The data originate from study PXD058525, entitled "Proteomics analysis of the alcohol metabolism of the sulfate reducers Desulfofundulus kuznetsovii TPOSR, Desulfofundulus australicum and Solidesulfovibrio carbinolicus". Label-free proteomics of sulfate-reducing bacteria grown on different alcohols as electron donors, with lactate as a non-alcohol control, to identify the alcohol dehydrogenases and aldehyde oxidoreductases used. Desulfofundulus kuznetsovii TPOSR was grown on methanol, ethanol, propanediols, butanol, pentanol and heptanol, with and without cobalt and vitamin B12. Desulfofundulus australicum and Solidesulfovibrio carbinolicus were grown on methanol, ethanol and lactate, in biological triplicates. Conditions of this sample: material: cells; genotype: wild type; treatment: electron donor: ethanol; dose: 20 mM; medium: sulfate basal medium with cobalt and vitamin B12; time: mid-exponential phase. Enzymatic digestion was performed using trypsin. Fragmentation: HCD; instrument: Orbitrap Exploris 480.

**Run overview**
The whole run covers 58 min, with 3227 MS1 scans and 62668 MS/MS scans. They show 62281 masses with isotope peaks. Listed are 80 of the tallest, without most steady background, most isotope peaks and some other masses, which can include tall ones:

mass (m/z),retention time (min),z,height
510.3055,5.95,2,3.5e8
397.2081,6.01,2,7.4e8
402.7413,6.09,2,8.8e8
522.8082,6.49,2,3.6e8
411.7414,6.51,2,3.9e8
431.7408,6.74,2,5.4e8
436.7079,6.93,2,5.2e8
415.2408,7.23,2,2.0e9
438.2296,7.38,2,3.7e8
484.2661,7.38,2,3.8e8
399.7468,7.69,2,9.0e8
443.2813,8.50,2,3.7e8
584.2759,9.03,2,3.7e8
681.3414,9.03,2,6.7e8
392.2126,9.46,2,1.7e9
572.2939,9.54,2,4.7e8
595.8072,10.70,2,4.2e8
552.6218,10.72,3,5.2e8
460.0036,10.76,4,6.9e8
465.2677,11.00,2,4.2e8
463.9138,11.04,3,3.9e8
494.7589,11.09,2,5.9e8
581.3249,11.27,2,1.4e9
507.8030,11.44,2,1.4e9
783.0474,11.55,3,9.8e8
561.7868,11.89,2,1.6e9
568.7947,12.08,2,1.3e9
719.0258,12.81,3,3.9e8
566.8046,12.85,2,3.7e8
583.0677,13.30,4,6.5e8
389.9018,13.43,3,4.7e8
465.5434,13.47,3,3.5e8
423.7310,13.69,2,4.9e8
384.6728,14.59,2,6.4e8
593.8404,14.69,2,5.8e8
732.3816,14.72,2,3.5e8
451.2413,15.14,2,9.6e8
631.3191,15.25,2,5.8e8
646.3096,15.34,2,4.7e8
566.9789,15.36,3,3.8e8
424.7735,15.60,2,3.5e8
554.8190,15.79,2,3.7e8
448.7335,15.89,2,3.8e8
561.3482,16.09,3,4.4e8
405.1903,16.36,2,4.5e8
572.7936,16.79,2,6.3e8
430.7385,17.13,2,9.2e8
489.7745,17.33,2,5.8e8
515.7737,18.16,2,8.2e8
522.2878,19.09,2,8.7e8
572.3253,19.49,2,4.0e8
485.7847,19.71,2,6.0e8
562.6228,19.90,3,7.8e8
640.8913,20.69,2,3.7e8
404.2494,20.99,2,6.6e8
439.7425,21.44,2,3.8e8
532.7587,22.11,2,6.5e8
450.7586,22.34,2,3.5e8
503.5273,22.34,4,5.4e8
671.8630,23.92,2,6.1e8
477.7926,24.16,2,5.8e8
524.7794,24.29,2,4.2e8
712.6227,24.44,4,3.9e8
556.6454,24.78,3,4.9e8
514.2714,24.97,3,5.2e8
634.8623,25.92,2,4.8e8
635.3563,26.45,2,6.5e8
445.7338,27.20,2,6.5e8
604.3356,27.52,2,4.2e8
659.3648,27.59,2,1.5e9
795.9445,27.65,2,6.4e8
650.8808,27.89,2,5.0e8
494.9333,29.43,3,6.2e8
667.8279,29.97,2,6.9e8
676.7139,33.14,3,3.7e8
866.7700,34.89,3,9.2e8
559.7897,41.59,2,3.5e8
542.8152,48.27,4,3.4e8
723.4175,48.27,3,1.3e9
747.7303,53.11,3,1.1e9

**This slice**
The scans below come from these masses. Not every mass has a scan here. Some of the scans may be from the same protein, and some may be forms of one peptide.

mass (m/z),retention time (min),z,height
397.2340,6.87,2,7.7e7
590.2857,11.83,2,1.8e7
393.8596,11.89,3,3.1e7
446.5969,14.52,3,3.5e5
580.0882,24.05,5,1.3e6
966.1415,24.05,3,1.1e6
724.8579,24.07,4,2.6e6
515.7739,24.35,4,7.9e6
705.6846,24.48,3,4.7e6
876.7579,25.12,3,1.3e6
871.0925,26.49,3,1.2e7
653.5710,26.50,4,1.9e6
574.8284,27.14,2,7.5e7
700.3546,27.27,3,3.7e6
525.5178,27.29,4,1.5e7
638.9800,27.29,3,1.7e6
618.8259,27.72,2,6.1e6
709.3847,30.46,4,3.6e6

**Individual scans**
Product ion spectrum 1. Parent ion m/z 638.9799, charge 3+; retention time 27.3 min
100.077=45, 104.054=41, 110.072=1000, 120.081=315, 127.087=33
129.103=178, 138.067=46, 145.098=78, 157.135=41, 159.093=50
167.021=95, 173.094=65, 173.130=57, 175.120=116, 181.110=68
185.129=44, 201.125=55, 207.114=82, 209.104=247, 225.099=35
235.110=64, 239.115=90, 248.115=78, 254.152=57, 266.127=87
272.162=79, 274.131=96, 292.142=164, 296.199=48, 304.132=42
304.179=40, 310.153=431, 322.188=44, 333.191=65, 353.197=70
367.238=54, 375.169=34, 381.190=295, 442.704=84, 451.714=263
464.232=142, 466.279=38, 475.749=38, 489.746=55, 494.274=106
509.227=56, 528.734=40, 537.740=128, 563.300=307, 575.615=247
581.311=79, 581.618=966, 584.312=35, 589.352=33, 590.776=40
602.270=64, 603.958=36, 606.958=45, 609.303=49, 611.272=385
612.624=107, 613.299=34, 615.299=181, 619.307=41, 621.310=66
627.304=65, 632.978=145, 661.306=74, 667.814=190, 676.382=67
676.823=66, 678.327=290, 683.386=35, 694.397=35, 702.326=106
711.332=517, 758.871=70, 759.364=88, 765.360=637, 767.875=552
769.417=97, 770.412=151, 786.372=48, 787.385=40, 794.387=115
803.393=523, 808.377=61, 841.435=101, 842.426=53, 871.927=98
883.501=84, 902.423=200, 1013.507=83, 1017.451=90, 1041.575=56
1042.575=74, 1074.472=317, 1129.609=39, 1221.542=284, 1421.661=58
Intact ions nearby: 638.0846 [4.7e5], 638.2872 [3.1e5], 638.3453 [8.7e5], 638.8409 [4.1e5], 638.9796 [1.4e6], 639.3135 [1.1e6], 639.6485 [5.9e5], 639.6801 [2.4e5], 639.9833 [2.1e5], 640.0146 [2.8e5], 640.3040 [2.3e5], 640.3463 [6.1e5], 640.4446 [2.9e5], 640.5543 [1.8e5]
Peaks accounted for: 175.120 y1, 333.191 y3, 464.232 y4, 563.300 y5, 678.327 y6, 765.360 y7, 902.423 y8, 451.714 y8^2+, 1017.451 y9, 509.227 y9^2+, 1074.472 y10, 537.740 y10^2+, 1221.542 y11, 611.272 y11^2+, 667.814 y12^2+, 1421.661 y13, 711.332 y13^2+, 767.875 y14^2+, 803.393 y15^2+, 871.927 y16^2+, 581.618 y16^3+, 615.299 y17^3+, 173.094 b2, 310.153 b3, 381.190 b4, 494.274 b5, 581.311 b6, 694.397 b7, 1013.507 b10, 619.307 b12^2+, 676.823 b13^2+, 661.306 y6-NH3, 442.704 y8-H2O^2+, 528.734 y10-H2O^2+, 602.270 y11-H2O^2+, 702.326 y13-H2O^2+, 758.871 y14-H2O^2+, 759.364 y14-NH3^2+, 794.387 y15-H2O^2+, 292.142 b3-H2O, 676.382 b7-H2O, 145.098 a2, 353.197 a4, 466.279 a5, 632.978 precursor-H2O^3+, 157.135 int. AL-CO, 173.130 int. LS-CO, 181.110 int. HA-CO, 185.129 int. AL, 201.125 int. LS, 209.104 int. HA, 225.099 int. HS, 239.115 int. TH, 254.152 int. ALS-H2O, 272.162 int. ALS, 322.188 int. HAL, 104.054 imm(M), 110.072 imm(H), 120.081 imm(F)
Matches: {"ATHALSIFGDHSDVMSAR": "99%"}

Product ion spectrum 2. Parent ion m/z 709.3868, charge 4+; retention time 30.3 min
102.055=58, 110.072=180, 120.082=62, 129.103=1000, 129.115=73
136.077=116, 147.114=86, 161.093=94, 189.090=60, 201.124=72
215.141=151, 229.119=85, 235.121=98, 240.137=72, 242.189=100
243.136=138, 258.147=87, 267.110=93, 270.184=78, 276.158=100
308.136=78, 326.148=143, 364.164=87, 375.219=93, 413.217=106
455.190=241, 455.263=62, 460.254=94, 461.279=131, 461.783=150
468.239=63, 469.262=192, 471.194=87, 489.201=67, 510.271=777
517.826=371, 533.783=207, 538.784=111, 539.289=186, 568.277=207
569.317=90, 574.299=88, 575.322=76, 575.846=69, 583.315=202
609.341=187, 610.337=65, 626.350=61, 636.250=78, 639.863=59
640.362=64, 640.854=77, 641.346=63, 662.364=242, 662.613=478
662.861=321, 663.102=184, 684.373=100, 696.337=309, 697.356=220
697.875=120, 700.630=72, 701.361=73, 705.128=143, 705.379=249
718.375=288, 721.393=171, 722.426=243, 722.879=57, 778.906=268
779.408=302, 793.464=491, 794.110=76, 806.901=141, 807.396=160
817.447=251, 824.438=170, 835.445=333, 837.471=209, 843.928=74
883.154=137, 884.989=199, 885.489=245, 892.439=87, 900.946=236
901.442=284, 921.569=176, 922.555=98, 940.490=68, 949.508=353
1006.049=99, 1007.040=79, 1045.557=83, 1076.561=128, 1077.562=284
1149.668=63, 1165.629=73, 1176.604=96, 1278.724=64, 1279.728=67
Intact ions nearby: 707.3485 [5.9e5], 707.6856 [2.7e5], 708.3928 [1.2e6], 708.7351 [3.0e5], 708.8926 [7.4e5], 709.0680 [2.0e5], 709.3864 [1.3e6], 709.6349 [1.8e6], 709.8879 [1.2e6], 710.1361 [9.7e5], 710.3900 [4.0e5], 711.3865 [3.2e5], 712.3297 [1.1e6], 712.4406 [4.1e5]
Peaks accounted for: 147.114 y1, 276.158 y2, 413.217 y3, 510.271 y4, 609.341 y5, 722.426 y6, 793.464 y7, 921.569 y8, 461.279 y8^2+, 517.826 y9^2+, 1149.668 y10, 721.393 y12^2+, 835.445 y14^2+, 884.989 y15^2+, 949.508 y16^2+, 1006.049 y17^2+, 794.110 y20^3+, 662.364 y22^4+, 189.090 b2, 326.148 b3, 455.190 b4, 568.277 b5, 696.337 b6, 824.438 b7, 469.262 b8^2+, 533.783 b9^2+, 1165.629 b10, 583.315 b10^2+, 1278.724 b11, 639.863 b11^2+, 778.906 b13^2+, 900.946 b15^2+, 129.103 y1-H2O, 258.147 y2-H2O, 940.490 y16-H2O^2+, 308.136 b3-H2O, 807.396 b7-NH3, 460.254 b8-H2O^2+, 892.439 b15-NH3^2+, 161.093 a2, 705.128 precursor-NH3^4+, 201.124 int. EV-CO, 229.119 int. EV, 235.121 int. PH, 242.189 int. KI, 267.110 int. HE, 364.164 int. PHE, 102.055 imm(E), 110.072 imm(H), 136.077 imm(Y), 461.783 y8^2+ iso1, 640.362 b11^2+ iso1, 662.613 y22^4+ iso1, 662.861 y22^4+ iso2, 705.379 precursor-NH3^4+ iso1, 779.408 b13^2+ iso1, 885.489 y15^2+ iso1, 901.442 b15^2+ iso1, 1279.728 b11 iso1
Matches: {"TSHEIQKIEVIDYEDIKALVPHEK": "99%"}
Probably mixed in: ELMDIVGGSEALKG, 2+, precursor 709.87. Ions: 243.136 b2, 489.201 b4, 701.361 b6, 718.375 y8, 817.447 y9, 1045.557 y11, 1176.604 y12

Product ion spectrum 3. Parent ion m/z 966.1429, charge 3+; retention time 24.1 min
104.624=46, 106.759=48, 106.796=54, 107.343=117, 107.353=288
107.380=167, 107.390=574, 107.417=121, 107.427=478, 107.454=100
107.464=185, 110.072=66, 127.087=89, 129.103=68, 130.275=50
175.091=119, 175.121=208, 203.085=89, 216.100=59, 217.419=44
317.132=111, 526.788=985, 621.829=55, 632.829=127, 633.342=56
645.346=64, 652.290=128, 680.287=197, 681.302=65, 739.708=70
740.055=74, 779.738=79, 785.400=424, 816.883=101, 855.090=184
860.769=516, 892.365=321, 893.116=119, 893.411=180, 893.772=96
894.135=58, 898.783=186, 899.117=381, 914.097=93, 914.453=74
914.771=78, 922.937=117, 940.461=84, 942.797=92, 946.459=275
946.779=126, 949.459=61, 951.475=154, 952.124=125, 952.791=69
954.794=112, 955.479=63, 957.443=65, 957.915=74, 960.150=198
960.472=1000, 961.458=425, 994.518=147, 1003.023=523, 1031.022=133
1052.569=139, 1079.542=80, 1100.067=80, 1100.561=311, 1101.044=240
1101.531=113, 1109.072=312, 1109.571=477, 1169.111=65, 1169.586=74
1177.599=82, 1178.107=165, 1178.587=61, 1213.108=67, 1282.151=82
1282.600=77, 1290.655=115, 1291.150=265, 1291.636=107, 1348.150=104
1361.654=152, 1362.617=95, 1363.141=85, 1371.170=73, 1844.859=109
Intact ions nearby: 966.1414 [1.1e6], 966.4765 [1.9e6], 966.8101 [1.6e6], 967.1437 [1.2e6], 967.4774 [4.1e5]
Peaks accounted for: 175.121 y1, 645.346 y5, 1052.569 y8, 526.788 y8^2+, 632.829 y10^2+, 1003.023 y17^2+, 1109.072 y19^2+, 1177.599 y20^2+, 1290.655 y22^2+, 860.769 y22^3+, 898.783 y23^3+, 203.085 b2, 317.132 b3, 680.287 b6, 892.365 b8, 816.883 b15^2+, 1844.859 b17, 922.937 b17^2+, 1361.654 b24^2+, 994.518 y17-NH3^2+, 1100.067 y19-H2O^2+, 1100.561 y19-NH3^2+, 1282.151 y22-NH3^2+, 175.091 a2, 652.290 a6, 960.150 precursor-H2O^3+, 960.472 precursor-NH3^3+, 110.072 imm(H), 899.117 y23^3+ iso1, 1109.571 y19^2+ iso1, 1178.107 y20^2+ iso1, 1291.150 y22^2+ iso1
Matches: {"AMNPEHPDLRGTAQNPDIFFQGRER": "90%"}

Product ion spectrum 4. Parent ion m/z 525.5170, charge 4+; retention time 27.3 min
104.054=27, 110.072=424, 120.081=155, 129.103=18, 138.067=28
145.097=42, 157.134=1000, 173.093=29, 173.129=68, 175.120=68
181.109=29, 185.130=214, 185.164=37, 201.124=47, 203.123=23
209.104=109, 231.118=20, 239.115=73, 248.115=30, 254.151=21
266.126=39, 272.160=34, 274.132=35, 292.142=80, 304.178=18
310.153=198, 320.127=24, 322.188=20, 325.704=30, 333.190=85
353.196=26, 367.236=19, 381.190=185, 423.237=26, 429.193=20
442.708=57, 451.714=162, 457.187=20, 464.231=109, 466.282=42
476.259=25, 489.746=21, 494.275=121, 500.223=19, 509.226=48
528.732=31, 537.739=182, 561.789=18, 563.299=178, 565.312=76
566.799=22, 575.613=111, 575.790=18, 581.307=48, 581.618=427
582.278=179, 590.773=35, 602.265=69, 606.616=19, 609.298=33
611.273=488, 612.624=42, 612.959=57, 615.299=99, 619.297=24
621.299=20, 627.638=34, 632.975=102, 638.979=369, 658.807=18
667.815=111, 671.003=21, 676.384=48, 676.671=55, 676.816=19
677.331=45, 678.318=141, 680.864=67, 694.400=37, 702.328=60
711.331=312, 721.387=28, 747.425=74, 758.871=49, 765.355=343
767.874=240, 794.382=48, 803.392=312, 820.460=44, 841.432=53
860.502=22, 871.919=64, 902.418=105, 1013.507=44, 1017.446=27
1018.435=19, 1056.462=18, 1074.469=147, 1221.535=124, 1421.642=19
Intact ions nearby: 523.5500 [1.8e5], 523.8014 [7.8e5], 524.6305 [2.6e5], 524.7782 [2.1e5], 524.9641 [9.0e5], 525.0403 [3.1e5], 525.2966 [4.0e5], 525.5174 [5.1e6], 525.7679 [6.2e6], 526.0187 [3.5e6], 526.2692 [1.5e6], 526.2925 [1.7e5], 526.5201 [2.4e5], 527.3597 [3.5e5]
Relative to scan 1, the neutral mass is about 184.12 Da heavier. The two peak together, so the shorter may have broken off the longer in the ion source. Shared peaks include scan 1's y12^2+, y13, y13^2+, y14^2+, y15^2+, y16^2+, y16^3+ and y17^3+. Shifted by that mass: scan 1's b3 to 494.275 (b5 here), b4 to 565.312 (b6 here).
Peaks accounted for: 175.120 y1, 333.190 y3, 464.231 y4, 563.299 y5, 765.355 y7, 902.418 y8, 451.714 y8^2+, 1017.446 y9, 509.226 y9^2+, 1074.469 y10, 537.739 y10^2+, 1221.535 y11, 611.273 y11^2+, 667.815 y12^2+, 1421.642 y13, 711.331 y13^2+, 767.874 y14^2+, 803.392 y15^2+, 871.919 y16^2+, 581.618 y16^3+, 615.299 y17^3+, 638.979 y18^3+, 676.671 y19^3+, 185.130 b2, 494.275 b5, 565.312 b6, 442.708 y8-H2O^2+, 500.223 y9-H2O^2+, 1056.462 y10-H2O, 528.732 y10-H2O^2+, 602.265 y11-H2O^2+, 658.807 y12-H2O^2+, 702.328 y13-H2O^2+, 758.871 y14-H2O^2+, 794.382 y15-H2O^2+, 476.259 b5-H2O, 747.425 b8-H2O, 860.502 b9-H2O, 157.134 a2, 466.282 a5, 145.097 int. AT-CO, 173.093 int. AT, 173.129 int. LS-CO, 181.109 int. HA-CO, 201.124 int. LS, 203.123 int. VM-CO, 209.104 int. HA, 231.118 int. VM, 239.115 int. TH, 254.151 int. ALS-H2O, 272.160 int. ALS, 292.142 int. ATH-H2O, 310.153 int. ATH, 320.127 int. FGD, 322.188 int. HAL, 381.190 int. ATHA, 423.237 int. IATH, 457.187 int. FGDH, 104.054 imm(M), 110.072 imm(H), 120.081 imm(F)
Matches: {"AIATHALSIFGDHSDVMSAR": "99%"}

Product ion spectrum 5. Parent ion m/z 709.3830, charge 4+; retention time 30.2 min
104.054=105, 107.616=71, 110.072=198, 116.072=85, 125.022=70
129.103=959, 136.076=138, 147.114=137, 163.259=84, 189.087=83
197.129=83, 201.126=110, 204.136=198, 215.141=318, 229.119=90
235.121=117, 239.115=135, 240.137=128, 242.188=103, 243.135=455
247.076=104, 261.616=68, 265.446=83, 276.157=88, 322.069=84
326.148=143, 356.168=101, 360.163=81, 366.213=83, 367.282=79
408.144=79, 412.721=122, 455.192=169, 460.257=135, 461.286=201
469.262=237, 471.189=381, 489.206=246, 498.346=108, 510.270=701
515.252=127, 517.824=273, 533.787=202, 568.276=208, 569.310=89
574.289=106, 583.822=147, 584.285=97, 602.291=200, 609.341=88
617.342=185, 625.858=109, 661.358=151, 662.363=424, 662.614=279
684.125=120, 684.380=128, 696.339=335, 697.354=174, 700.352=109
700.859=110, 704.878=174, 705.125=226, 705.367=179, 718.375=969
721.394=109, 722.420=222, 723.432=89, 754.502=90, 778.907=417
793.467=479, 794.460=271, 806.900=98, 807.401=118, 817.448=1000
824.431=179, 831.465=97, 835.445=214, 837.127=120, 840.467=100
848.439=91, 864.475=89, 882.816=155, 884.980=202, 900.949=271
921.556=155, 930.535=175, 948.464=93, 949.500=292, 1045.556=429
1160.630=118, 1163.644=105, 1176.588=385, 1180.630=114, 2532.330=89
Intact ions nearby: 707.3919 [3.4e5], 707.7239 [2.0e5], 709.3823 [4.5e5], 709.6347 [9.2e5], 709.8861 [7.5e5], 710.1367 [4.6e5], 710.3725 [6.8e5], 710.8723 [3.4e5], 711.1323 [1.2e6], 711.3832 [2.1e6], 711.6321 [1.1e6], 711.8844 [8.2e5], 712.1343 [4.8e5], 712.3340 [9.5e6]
The same precursor as scan 2 and at about the same time. The peaks in common include scan 2's y8, y8^2+, y9^2+, y12^2+, y14^2+, y15^2+, y16^2+ and y22^4+.
Peaks accounted for: 147.114 y1, 276.157 y2, 510.270 y4, 609.341 y5, 722.420 y6, 793.467 y7, 921.556 y8, 461.286 y8^2+, 517.824 y9^2+, 721.394 y12^2+, 835.445 y14^2+, 884.980 y15^2+, 949.500 y16^2+, 837.127 y21^3+, 882.816 y22^3+, 662.363 y22^4+, 684.125 y23^4+, 189.087 b2, 326.148 b3, 455.192 b4, 568.276 b5, 696.339 b6, 824.431 b7, 412.721 b7^2+, 469.262 b8^2+, 533.787 b9^2+, 778.907 b13^2+, 900.949 b15^2+, 129.103 y1-H2O, 807.401 b7-NH3, 460.257 b8-H2O^2+, 704.878 precursor-H2O^4+, 705.125 precursor-NH3^4+, 408.144 int. DYE, 110.072 imm(H), 136.076 imm(Y), 662.614 y22^4+ iso1, 684.380 y23^4+ iso1
Matches: {"TSHEIQKIEVIDYEDIKALVPHEK": "99%"}
Probably mixed in: ELMDIVGGSEALKG, 2+, precursor 709.87. Ions: 204.136 y2, 243.135 b2, 489.206 b4, 602.291 b5, 661.358 y7, 718.375 y8, 817.448 y9, 930.535 y10, 1045.556 y11

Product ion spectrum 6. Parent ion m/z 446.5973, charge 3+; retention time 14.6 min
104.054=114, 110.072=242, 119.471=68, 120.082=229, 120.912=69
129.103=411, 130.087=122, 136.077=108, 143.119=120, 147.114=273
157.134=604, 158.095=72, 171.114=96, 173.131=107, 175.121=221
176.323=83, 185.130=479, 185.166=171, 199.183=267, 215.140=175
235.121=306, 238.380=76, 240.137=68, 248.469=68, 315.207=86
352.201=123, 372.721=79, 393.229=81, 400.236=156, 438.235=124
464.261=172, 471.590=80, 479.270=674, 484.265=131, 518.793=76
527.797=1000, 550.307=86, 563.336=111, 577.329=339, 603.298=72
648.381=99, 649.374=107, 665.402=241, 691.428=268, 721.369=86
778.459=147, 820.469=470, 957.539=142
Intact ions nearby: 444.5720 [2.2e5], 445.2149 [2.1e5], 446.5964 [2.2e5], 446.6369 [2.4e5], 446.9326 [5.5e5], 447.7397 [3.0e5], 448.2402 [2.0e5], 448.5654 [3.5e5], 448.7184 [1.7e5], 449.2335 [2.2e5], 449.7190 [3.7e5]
Peaks accounted for: 175.121 y1, 393.229 y3, 464.261 y4, 563.336 y5, 691.428 y6, 820.469 y7, 957.539 y8, 479.270 y8^2+, 527.797 y9^2+, 352.201 y9^3+, 577.329 y10^2+, 185.130 b2, 158.095 y1-NH3, 518.793 y9-H2O^2+, 157.134 a2, 143.119 int. VA-CO, 171.114 int. VA, 235.121 int. PH, 110.072 imm(H), 120.082 imm(F)
Matches: {"ALVPHEKVAAFR": "99%"}

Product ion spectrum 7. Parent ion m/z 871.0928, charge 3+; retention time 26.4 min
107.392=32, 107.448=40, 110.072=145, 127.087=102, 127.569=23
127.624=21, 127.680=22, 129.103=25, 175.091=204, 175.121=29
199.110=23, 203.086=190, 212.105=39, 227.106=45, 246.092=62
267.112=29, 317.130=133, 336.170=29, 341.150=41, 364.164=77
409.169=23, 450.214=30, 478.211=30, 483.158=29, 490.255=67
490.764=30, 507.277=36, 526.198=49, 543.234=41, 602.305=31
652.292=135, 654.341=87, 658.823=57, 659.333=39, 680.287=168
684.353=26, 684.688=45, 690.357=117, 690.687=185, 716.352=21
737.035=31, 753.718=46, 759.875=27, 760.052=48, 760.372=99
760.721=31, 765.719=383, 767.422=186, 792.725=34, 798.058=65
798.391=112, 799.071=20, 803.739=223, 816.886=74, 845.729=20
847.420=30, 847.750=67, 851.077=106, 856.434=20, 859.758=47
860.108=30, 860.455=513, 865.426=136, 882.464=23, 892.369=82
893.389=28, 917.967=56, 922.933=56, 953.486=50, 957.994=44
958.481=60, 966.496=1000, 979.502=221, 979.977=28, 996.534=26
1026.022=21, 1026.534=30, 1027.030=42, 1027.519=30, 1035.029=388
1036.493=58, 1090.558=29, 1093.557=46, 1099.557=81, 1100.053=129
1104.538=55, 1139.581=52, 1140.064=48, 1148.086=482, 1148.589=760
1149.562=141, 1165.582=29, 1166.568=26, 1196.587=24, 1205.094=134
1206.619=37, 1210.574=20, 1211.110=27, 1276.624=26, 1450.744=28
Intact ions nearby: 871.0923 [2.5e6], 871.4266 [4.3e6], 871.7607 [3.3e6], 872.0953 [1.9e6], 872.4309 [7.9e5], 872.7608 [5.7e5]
Compared with scan 3, the neutral mass is about 285.15 Da lighter. The peaks in common include scan 3's b2, b3, b6, b8, b15^2+, b17^2+ and y1. Shifted by that mass, divided by the ion's charge: scan 3's y8 to 767.422 (y6 here), y10^2+ to 490.255 (y8^2+ here), y17^2+ to 860.455 (y15^2+ here), y19^2+ to 966.496 (y17^2+ here), y20^2+ to 1035.029 (y18^2+ here).
Peaks accounted for: 175.121 y1, 507.277 y4, 654.341 y5, 767.422 y6, 882.464 y7, 979.502 y8, 490.255 y8^2+, 1093.557 y9, 1450.744 y13, 860.455 y15^2+, 917.967 y16^2+, 966.496 y17^2+, 1035.029 y18^2+, 1099.557 y19^2+, 1148.086 y20^2+, 765.719 y20^3+, 1205.094 y21^2+, 803.739 y21^3+, 847.420 y22^3+, 203.086 b2, 317.130 b3, 543.234 b5, 680.287 b6, 892.369 b8, 759.875 b14^2+, 816.886 b15^2+, 922.933 b17^2+, 602.305 y10-H2O^2+, 957.994 y17-NH3^2+, 1026.022 y18-H2O^2+, 1026.534 y18-NH3^2+, 1090.558 y19-H2O^2+, 1139.581 y20-NH3^2+, 1196.587 y21-NH3^2+, 526.198 b5-NH3, 1210.574 b22-NH3^2+, 175.091 a2, 652.292 a6, 865.426 precursor-NH3^3+, 199.110 int. PE-CO, 212.105 int. NP, 227.106 int. PE, 246.092 int. MN, 267.112 int. EH, 341.150 int. NPE, 364.164 int. PEH, 478.211 int. NPEH, 110.072 imm(H), 847.750 y22^3+ iso1, 1027.030 y18-NH3^2+ iso1, 1100.053 y19^2+ iso1, 1148.589 y20^2+ iso1
Matches: {"AMNPEHPDLRGTAQNPDIFFQGR": "99%"}

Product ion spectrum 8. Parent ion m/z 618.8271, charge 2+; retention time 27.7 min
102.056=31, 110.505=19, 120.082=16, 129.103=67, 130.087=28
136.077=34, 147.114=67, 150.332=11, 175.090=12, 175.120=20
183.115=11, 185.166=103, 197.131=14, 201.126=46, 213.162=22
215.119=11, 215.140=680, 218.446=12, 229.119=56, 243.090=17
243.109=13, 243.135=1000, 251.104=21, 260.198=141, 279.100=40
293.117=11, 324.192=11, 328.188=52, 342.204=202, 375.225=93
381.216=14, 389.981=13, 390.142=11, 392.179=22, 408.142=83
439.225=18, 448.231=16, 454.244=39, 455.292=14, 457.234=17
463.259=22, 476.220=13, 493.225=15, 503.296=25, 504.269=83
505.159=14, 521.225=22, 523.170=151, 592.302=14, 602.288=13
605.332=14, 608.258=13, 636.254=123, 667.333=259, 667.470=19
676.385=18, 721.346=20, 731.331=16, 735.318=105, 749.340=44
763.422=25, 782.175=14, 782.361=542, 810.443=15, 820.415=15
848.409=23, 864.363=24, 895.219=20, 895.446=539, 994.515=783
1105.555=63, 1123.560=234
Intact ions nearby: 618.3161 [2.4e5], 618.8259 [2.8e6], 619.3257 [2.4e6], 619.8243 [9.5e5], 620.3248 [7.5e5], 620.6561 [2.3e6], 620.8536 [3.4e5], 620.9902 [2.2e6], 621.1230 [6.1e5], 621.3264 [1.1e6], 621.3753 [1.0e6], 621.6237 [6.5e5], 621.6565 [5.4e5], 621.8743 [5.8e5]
Peaks accounted for: 147.114 y1, 260.198 y2, 375.225 y3, 504.269 y4, 667.333 y5, 782.361 y6, 895.446 y7, 448.231 y7^2+, 994.515 y8, 1123.560 y9, 243.135 b2, 342.204 b3, 455.292 b4, 129.103 y1-H2O, 130.087 y1-NH3, 439.225 y7-H2O^2+, 1105.555 y9-H2O, 324.192 b3-H2O, 215.140 a2, 185.166 int. VI-CO, 201.126 int. EV-CO, 213.162 int. VI, 229.119 int. EV, 251.104 int. DY-CO, 279.100 int. DY, 293.117 int. YE, 328.188 int. VID, 408.142 int. DYE, 457.234 int. EVID, 521.225 int. IDYE, 523.170 int. DYED, 102.056 imm(E), 136.077 imm(Y)
Matches: {"IEVIDYEDIK": "99%"}

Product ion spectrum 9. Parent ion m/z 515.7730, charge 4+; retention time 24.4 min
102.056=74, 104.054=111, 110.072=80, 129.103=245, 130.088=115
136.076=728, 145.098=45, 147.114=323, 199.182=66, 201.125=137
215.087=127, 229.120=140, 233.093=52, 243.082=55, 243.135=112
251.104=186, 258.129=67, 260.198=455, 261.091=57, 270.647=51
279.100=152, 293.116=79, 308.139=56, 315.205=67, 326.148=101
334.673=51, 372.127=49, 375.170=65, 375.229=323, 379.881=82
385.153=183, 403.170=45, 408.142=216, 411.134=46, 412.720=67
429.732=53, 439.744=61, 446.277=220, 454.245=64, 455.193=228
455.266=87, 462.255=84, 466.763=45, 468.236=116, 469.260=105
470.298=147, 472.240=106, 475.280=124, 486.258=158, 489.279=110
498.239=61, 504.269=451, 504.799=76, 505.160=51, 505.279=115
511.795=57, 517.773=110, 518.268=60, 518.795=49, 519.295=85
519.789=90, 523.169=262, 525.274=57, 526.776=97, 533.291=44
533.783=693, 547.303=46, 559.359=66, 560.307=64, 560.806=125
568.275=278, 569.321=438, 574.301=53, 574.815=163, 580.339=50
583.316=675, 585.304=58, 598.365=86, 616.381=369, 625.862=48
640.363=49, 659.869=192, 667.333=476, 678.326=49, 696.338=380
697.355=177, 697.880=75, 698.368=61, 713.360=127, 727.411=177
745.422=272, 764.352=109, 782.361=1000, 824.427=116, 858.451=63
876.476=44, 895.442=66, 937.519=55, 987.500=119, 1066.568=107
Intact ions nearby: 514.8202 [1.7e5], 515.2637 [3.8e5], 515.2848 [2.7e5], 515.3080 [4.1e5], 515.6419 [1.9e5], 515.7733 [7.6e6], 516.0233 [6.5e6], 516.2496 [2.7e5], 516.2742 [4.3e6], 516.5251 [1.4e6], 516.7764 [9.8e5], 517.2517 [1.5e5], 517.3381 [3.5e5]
Relative to scan 5, the neutral mass is about 774.44 Da lighter. Recurring here: that scan's b4, b5, b6, b7, b7^2+, b8^2+, b9^2+ and y1.
Peaks accounted for: 147.114 y1, 260.198 y2, 375.229 y3, 504.269 y4, 667.333 y5, 782.361 y6, 895.442 y7, 326.148 b3, 455.193 b4, 568.275 b5, 696.338 b6, 824.427 b7, 412.720 b7^2+, 937.519 b8, 469.260 b8^2+, 1066.568 b9, 533.783 b9^2+, 583.316 b10^2+, 129.103 y1-H2O, 130.088 y1-NH3, 486.258 y4-H2O, 764.352 y6-H2O, 308.139 b3-H2O, 678.326 b6-H2O, 525.274 b9-NH3^2+, 201.125 int. EV-CO, 229.120 int. EV, 243.135 int. EI, 251.104 int. DY-CO, 279.100 int. DY, 293.116 int. YE, 408.142 int. DYE, 470.298 int. KIEV, 523.169 int. DYED, 102.056 imm(E), 110.072 imm(H), 136.076 imm(Y)
Matches: {"TSHEIQKIEVIDYEDIK": "99%"}

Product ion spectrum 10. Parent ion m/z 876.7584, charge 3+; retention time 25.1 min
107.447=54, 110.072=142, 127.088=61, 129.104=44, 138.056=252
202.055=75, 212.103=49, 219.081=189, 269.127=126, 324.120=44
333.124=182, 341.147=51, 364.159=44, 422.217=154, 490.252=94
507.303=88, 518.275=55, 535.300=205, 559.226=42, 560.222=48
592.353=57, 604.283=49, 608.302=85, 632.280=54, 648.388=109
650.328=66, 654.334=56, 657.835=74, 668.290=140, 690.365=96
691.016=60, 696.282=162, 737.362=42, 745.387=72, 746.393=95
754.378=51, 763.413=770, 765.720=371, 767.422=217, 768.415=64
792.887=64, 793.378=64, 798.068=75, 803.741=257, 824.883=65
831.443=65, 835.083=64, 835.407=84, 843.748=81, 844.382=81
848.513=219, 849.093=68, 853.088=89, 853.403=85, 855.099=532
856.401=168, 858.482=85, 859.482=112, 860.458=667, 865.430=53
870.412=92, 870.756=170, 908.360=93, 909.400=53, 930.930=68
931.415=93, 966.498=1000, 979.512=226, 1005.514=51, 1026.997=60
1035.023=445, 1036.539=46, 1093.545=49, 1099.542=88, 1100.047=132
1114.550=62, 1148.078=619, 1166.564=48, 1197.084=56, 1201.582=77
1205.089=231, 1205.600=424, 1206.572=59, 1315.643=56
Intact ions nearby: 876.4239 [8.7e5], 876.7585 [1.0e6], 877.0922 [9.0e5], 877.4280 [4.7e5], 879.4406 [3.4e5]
Peaks accounted for: 654.334 y5, 767.422 y6, 979.512 y8, 490.252 y8^2+, 1093.545 y9, 860.458 y15^2+, 966.498 y17^2+, 1035.023 y18^2+, 1099.542 y19^2+, 1148.078 y20^2+, 765.720 y20^3+, 1205.089 y21^2+, 219.081 b2, 333.124 b3, 559.226 b5, 696.282 b6, 908.360 b8, 824.883 b15^2+, 930.930 b17^2+, 865.430 y7-NH3, 269.127 b3-CH4SO, 632.280 b6-CH4SO, 668.290 a6, 870.412 precursor-H2O^3+, 870.756 precursor-NH3^3+, 212.103 int. NP, 341.147 int. NPE, 110.072 imm(H), 1100.047 y19^2+ iso1, 1205.600 y21^2+ iso1
Matches: {"AM(ox)NPEHPDLRGTAQNPDIFFQGR as its M+1 isotope": "90%"}

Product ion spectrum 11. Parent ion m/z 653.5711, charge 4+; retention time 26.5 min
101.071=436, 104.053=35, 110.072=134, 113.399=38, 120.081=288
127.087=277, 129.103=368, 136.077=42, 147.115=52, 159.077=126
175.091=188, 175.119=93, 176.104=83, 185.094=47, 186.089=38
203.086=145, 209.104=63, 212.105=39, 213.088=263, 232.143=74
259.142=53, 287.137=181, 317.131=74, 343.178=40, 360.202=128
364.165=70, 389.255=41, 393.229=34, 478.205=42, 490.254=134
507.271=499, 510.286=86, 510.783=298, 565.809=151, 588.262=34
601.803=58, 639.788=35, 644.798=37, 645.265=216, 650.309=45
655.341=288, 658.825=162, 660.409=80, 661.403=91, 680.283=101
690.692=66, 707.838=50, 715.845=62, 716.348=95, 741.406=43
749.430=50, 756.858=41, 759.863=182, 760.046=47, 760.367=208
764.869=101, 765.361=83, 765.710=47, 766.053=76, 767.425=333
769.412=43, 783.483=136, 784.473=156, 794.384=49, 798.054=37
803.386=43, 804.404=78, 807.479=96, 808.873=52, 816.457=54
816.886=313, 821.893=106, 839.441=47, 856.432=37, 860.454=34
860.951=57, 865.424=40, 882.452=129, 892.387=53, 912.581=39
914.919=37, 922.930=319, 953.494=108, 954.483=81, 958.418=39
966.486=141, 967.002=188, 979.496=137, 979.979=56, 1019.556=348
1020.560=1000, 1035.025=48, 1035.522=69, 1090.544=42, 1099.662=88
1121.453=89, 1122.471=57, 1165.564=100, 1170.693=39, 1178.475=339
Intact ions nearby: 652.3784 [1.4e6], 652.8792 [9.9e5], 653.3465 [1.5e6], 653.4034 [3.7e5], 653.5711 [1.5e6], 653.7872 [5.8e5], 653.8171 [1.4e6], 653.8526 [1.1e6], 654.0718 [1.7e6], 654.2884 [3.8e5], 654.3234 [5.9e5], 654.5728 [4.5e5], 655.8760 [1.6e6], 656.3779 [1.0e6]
Same neutral mass as scan 7, at another charge and at about the same time. The peaks in common include that scan's y6, y7, y8, y8^2+, y15^2+, y17^2+, y18^2+ and y20^3+.
Peaks accounted for: 175.119 y1, 232.143 y2, 360.202 y3, 507.271 y4, 767.425 y6, 882.452 y7, 979.496 y8, 490.254 y8^2+, 860.454 y15^2+, 966.486 y17^2+, 1035.025 y18^2+, 765.710 y20^3+, 203.086 b2, 317.131 b3, 680.283 b6, 759.863 b14^2+, 816.886 b15^2+, 865.424 b16^2+, 922.930 b17^2+, 343.178 y3-NH3, 1090.544 y19-H2O^2+, 175.091 a2, 364.165 int. PEH, 478.205 int. NPEH, 101.071 imm(Q), 104.053 imm(M), 110.072 imm(H), 120.081 imm(F), 760.367 b14^2+ iso1, 860.951 y15^2+ iso1, 1035.522 y18^2+ iso1
Matches: {"AMNPEHPDLRGTAQNPDIFFQGR": "99%"}
Probably mixed in: TGQPDFGTITIR, 2+, precursor 653.35. Ions: 159.077 b2, 287.137 b3, 389.255 y3, 660.409 y6, 807.479 y7, 1019.556 y9

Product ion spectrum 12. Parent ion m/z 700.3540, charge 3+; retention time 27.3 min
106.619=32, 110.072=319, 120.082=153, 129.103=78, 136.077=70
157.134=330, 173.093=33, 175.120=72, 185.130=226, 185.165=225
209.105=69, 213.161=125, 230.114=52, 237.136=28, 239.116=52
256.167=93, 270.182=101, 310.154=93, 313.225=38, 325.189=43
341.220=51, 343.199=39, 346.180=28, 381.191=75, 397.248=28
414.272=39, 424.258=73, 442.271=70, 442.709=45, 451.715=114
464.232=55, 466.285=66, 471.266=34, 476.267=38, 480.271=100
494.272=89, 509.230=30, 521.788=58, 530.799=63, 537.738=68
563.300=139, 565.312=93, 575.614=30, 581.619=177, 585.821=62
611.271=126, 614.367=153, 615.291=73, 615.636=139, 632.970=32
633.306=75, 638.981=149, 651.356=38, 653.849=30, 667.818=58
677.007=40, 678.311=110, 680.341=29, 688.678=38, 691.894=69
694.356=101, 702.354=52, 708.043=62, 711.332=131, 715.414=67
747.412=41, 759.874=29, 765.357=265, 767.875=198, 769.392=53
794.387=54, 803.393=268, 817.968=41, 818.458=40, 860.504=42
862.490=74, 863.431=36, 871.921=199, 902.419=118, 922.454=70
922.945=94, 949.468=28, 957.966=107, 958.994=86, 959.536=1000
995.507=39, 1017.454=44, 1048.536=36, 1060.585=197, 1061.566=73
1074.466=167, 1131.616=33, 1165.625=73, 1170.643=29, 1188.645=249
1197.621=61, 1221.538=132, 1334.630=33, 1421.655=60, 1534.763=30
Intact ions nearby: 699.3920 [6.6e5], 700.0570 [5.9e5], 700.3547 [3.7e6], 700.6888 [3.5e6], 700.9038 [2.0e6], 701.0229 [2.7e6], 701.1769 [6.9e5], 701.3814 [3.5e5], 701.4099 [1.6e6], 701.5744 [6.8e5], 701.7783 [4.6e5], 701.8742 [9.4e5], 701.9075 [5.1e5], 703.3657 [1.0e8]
The same neutral mass as scan 4, in a different charge state and at about the same time. Recurring here: that scan's y11^2+, y12^2+, y13, y13^2+, y14^2+, y15^2+, y16^2+ and y18^3+.
Peaks accounted for: 175.120 y1, 464.232 y4, 563.300 y5, 765.357 y7, 902.419 y8, 451.715 y8^2+, 1017.454 y9, 509.230 y9^2+, 1074.466 y10, 537.738 y10^2+, 1221.538 y11, 611.271 y11^2+, 1334.630 y12, 667.818 y12^2+, 1421.655 y13, 711.332 y13^2+, 767.875 y14^2+, 803.393 y15^2+, 871.921 y16^2+, 922.454 y17^2+, 957.966 y18^2+, 638.981 y18^3+, 185.130 b2, 256.167 b3, 494.272 b5, 565.312 b6, 1197.621 b12, 442.709 y8-H2O^2+, 794.387 y15-H2O^2+, 476.267 b5-H2O, 747.412 b8-H2O, 860.504 b9-H2O, 702.354 b14-H2O^2+, 759.874 b15-H2O^2+, 157.134 a2, 694.356 precursor-H2O^3+, 173.093 int. AT, 209.105 int. HA, 239.116 int. TH, 310.154 int. ATH, 381.191 int. ATHA, 110.072 imm(H), 120.082 imm(F)
Matches: {"AIATHALSIFGDHSDVMSAR": "99%"}
Probably mixed in: LVGATPFTPATGLR, 2+, precursor 700.90. Ions: 213.161 b2, 270.182 b3, 341.220 b4, 442.271 b5, 614.367 y6, 715.414 y7, 959.536 y9, 1060.585 y10, 1131.616 y11, 1188.645 y12

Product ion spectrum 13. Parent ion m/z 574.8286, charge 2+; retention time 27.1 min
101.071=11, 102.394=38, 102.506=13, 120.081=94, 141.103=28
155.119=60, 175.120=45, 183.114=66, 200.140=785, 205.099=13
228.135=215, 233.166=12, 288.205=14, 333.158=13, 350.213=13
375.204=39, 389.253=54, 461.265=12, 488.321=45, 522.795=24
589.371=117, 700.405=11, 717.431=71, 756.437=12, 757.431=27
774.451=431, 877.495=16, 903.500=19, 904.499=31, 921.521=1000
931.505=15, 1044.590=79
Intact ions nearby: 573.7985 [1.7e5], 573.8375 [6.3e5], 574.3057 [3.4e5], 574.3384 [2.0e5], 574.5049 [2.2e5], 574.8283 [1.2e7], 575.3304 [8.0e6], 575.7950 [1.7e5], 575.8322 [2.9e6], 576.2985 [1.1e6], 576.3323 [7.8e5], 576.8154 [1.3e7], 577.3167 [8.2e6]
Peaks accounted for: 175.120 y1, 288.205 y2, 389.253 y3, 488.321 y4, 589.371 y5, 717.431 y6, 774.451 y7, 921.521 y8, 461.265 y8^2+, 228.135 b2, 375.204 b3, 700.405 y6-NH3, 350.213 y6-H2O^2+, 756.437 y7-H2O, 757.431 y7-NH3, 904.499 y8-NH3, 200.140 a2, 205.099 int. FG, 333.158 int. FGQ, 101.071 imm(Q), 120.081 imm(F)
Matches: {"NIFGQTVTIR": "99%"}

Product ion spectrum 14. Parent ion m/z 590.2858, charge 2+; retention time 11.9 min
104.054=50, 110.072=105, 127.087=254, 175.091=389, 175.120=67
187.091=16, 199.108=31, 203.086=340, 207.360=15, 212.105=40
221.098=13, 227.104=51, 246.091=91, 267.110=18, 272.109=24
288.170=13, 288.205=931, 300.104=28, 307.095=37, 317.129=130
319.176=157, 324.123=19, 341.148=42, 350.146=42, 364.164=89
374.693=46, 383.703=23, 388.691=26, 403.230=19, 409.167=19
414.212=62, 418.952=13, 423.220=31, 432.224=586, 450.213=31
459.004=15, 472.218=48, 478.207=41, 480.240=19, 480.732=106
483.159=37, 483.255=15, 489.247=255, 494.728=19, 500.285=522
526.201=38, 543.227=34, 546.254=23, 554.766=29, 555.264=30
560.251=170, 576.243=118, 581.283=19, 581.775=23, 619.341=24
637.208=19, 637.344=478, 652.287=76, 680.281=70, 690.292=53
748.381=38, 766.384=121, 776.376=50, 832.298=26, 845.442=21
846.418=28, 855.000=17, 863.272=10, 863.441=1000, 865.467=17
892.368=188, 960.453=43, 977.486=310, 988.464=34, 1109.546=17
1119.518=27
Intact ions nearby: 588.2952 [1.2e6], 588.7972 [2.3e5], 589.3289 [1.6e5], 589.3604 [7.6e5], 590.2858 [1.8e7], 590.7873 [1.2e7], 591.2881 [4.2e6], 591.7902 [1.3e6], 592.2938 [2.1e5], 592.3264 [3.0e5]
Relative to scan 11, the neutral mass is about 1431.70 Da lighter. Recurring here: scan 11's b2, b3, b6 and y1. Moved by the same mass, divided by the ion's charge: scan 11's y18^2+ to 319.176 (y5^2+ here).
Peaks accounted for: 175.120 y1, 288.205 y2, 403.230 y3, 500.285 y4, 637.344 y5, 319.176 y5^2+, 766.384 y6, 863.441 y7, 432.224 y7^2+, 977.486 y8, 489.247 y8^2+, 554.766 y9^2+, 203.086 b2, 317.129 b3, 543.227 b5, 680.281 b6, 892.368 b8, 483.255 y4-NH3, 748.381 y6-H2O, 374.693 y6-H2O^2+, 846.418 y7-NH3, 423.220 y7-H2O^2+, 960.453 y8-NH3, 480.240 y8-H2O^2+, 480.732 y8-NH3^2+, 546.254 y9-NH3^2+, 300.104 b3-NH3, 526.201 b5-NH3, 175.091 a2, 652.287 a6, 581.283 precursor-H2O^2+, 581.775 precursor-NH3^2+, 199.108 int. PE-CO, 212.105 int. NP, 227.104 int. PE, 246.091 int. MN, 267.110 int. EH, 341.148 int. NPE, 350.146 int. HPD, 364.164 int. PEH, 478.207 int. NPEH, 576.243 int. PEHPD, 104.054 imm(M), 110.072 imm(H), 555.264 y9^2+ iso1
Matches: {"AMNPEHPDLR": "99%"}

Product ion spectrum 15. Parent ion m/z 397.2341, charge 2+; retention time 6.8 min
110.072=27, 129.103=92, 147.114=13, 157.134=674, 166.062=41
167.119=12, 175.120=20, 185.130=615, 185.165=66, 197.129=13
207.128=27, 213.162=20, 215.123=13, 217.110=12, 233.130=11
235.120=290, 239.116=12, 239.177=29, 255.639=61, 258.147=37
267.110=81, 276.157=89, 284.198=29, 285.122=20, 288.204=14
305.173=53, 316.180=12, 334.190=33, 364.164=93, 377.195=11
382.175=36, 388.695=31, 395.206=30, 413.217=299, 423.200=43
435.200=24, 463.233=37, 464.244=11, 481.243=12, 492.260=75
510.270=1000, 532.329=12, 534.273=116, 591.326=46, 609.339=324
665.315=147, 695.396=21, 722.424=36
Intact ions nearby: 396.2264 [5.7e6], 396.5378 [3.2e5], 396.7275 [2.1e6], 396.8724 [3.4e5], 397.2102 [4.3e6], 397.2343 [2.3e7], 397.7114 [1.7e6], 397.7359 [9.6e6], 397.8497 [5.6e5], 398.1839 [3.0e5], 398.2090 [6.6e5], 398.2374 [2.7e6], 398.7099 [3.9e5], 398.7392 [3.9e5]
Against scan 6, this peptide measures about 544.32 Da lighter. The peaks in common include scan 6's b2. Moved by the same mass, divided by the ion's charge: scan 6's y6 to 147.114 (y1 here), y7 to 276.157 (y2 here), y8 to 413.217 (y3 here), y9^2+ to 255.639 (y4^2+ here), y10^2+ to 305.173 (y5^2+ here).
Peaks accounted for: 147.114 y1, 276.157 y2, 413.217 y3, 510.270 y4, 255.639 y4^2+, 609.339 y5, 305.173 y5^2+, 722.424 y6, 185.130 b2, 284.198 b3, 129.103 y1-H2O, 258.147 y2-H2O, 395.206 y3-H2O, 492.260 y4-H2O, 591.326 y5-H2O, 167.119 b2-H2O, 157.134 a2, 185.165 int. LV-CO, 197.129 int. VP, 213.162 int. LV, 235.120 int. PH, 239.116 int. HE-CO, 267.110 int. HE, 334.190 int. VPH, 364.164 int. PHE, 463.233 int. VPHE, 110.072 imm(H)
Matches: {"ALVPHEK": "99%"}

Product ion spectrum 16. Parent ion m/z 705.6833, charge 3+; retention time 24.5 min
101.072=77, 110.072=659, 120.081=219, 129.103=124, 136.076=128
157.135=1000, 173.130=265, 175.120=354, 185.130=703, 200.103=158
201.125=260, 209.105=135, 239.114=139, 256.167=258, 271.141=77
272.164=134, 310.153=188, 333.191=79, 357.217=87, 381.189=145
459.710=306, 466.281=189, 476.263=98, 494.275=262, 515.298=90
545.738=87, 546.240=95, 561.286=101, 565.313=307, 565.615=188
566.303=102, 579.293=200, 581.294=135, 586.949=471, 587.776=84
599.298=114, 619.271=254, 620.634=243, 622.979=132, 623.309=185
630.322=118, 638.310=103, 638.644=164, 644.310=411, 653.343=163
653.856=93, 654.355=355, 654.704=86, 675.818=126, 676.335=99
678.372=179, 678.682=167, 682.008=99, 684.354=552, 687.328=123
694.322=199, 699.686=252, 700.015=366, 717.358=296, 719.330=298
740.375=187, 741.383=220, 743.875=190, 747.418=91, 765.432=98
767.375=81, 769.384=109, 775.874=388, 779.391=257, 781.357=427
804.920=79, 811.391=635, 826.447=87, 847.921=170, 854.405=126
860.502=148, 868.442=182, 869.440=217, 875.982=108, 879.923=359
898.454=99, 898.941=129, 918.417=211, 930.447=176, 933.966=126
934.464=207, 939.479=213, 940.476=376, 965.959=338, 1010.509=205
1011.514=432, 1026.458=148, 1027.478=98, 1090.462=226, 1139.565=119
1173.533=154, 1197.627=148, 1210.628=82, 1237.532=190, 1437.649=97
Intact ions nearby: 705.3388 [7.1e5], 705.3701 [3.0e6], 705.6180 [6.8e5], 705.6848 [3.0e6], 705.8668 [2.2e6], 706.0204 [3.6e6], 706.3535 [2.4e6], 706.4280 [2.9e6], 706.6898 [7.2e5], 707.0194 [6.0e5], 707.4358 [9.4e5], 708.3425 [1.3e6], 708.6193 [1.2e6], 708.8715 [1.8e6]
Relative to scan 12, the neutral mass is about 15.99 Da heavier. The peaks in common include scan 12's b2, b3, b5, b6, b12 and y1. Shifted by that mass, divided by the ion's charge: that scan's y5 to 579.293, y7 to 781.357, y8 to 918.417, y8^2+ to 459.710, y10 to 1090.462.
Peaks accounted for: 175.120 y1, 333.191 y3, 579.293 y5, 694.322 y6, 781.357 y7, 918.417 y8, 459.710 y8^2+, 1090.462 y10, 545.738 y10^2+, 1237.532 y11, 619.271 y11^2+, 675.818 y12^2+, 1437.649 y13, 719.330 y13^2+, 775.874 y14^2+, 811.391 y15^2+, 879.923 y16^2+, 930.447 y17^2+, 620.634 y17^3+, 965.959 y18^2+, 644.310 y18^3+, 682.008 y19^3+, 185.130 b2, 256.167 b3, 357.217 b4, 494.275 b5, 565.313 b6, 765.432 b8, 1197.627 b12, 515.298 y5-CH4SO, 561.286 y5-H2O, 630.322 y6-CH4SO, 717.358 y7-CH4SO, 1173.533 y11-CH4SO, 687.328 y13-CH4SO^2+, 743.875 y14-CH4SO^2+, 779.391 y15-CH4SO^2+, 847.921 y16-CH4SO^2+, 933.966 y18-CH4SO^2+, 476.263 b5-H2O, 747.418 b8-H2O, 860.502 b9-H2O, 157.135 a2, 466.281 a5, 684.354 precursor-CH4SO^3+, 699.686 precursor-H2O^3+, 700.015 precursor-NH3^3+, 209.105 int. HA, 239.114 int. TH, 310.153 int. ATH, 381.189 int. ATHA, 110.072 imm(H), 120.081 imm(F), 546.240 y10^2+ iso1, 934.464 y18-CH4SO^2+ iso1
Matches: {"AIATHALSIFGDHSDVM(ox)SAR": "99%"}
Probably mixed in: SLAQAAQSPFYAR, 2+, precursor 705.37. Ions: 201.125 b2, 272.164 b3, 653.343 y5, 740.375 y6, 868.442 y7, 939.479 y8, 1010.509 y9

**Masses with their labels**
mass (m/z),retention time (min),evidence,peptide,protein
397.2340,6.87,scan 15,ALVPHEK,nifJ
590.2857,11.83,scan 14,AMNPEHPDLR,nifJ
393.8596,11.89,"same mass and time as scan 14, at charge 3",AMNPEHPDLR,nifJ
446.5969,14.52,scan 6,ALVPHEKVAAFR,nifJ
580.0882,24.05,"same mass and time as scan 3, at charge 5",AMNPEHPDLRGTAQNPDIFFQGRER,nifJ
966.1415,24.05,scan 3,AMNPEHPDLRGTAQNPDIFFQGRER,nifJ
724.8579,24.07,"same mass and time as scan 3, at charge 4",AMNPEHPDLRGTAQNPDIFFQGRER,nifJ
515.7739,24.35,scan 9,TSHEIQKIEVIDYEDIK,nifJ
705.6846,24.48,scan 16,AIATHALSIFGDHSDVM(ox)SAR,nifJ
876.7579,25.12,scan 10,AM(ox)NPEHPDLRGTAQNPDIFFQGR as its M+1 isotope,nifJ
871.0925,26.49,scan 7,AMNPEHPDLRGTAQNPDIFFQGR,nifJ
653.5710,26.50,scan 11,AMNPEHPDLRGTAQNPDIFFQGR,nifJ
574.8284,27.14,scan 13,NIFGQTVTIR,nifJ
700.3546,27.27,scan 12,AIATHALSIFGDHSDVMSAR,nifJ
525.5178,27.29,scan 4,AIATHALSIFGDHSDVMSAR,nifJ
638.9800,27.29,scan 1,ATHALSIFGDHSDVMSAR,nifJ
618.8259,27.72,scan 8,IEVIDYEDIK,nifJ
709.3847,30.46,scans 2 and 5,TSHEIQKIEVIDYEDIKALVPHEK,nifJ

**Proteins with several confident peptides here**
- Scans 1, 2, 3, 4, 5, 6, 7, 8, 9, 10, 11, 12, 13, 14, 15 and 16: 11 peptides of Pyruvate:ferredoxin oxidoreductase (nifJ, A0A4P6HK05, Solidesulfovibrio carbinolicus). These scans cover residues 50-59, 115-134, 176-204 and 207-231 of its 1213 residues.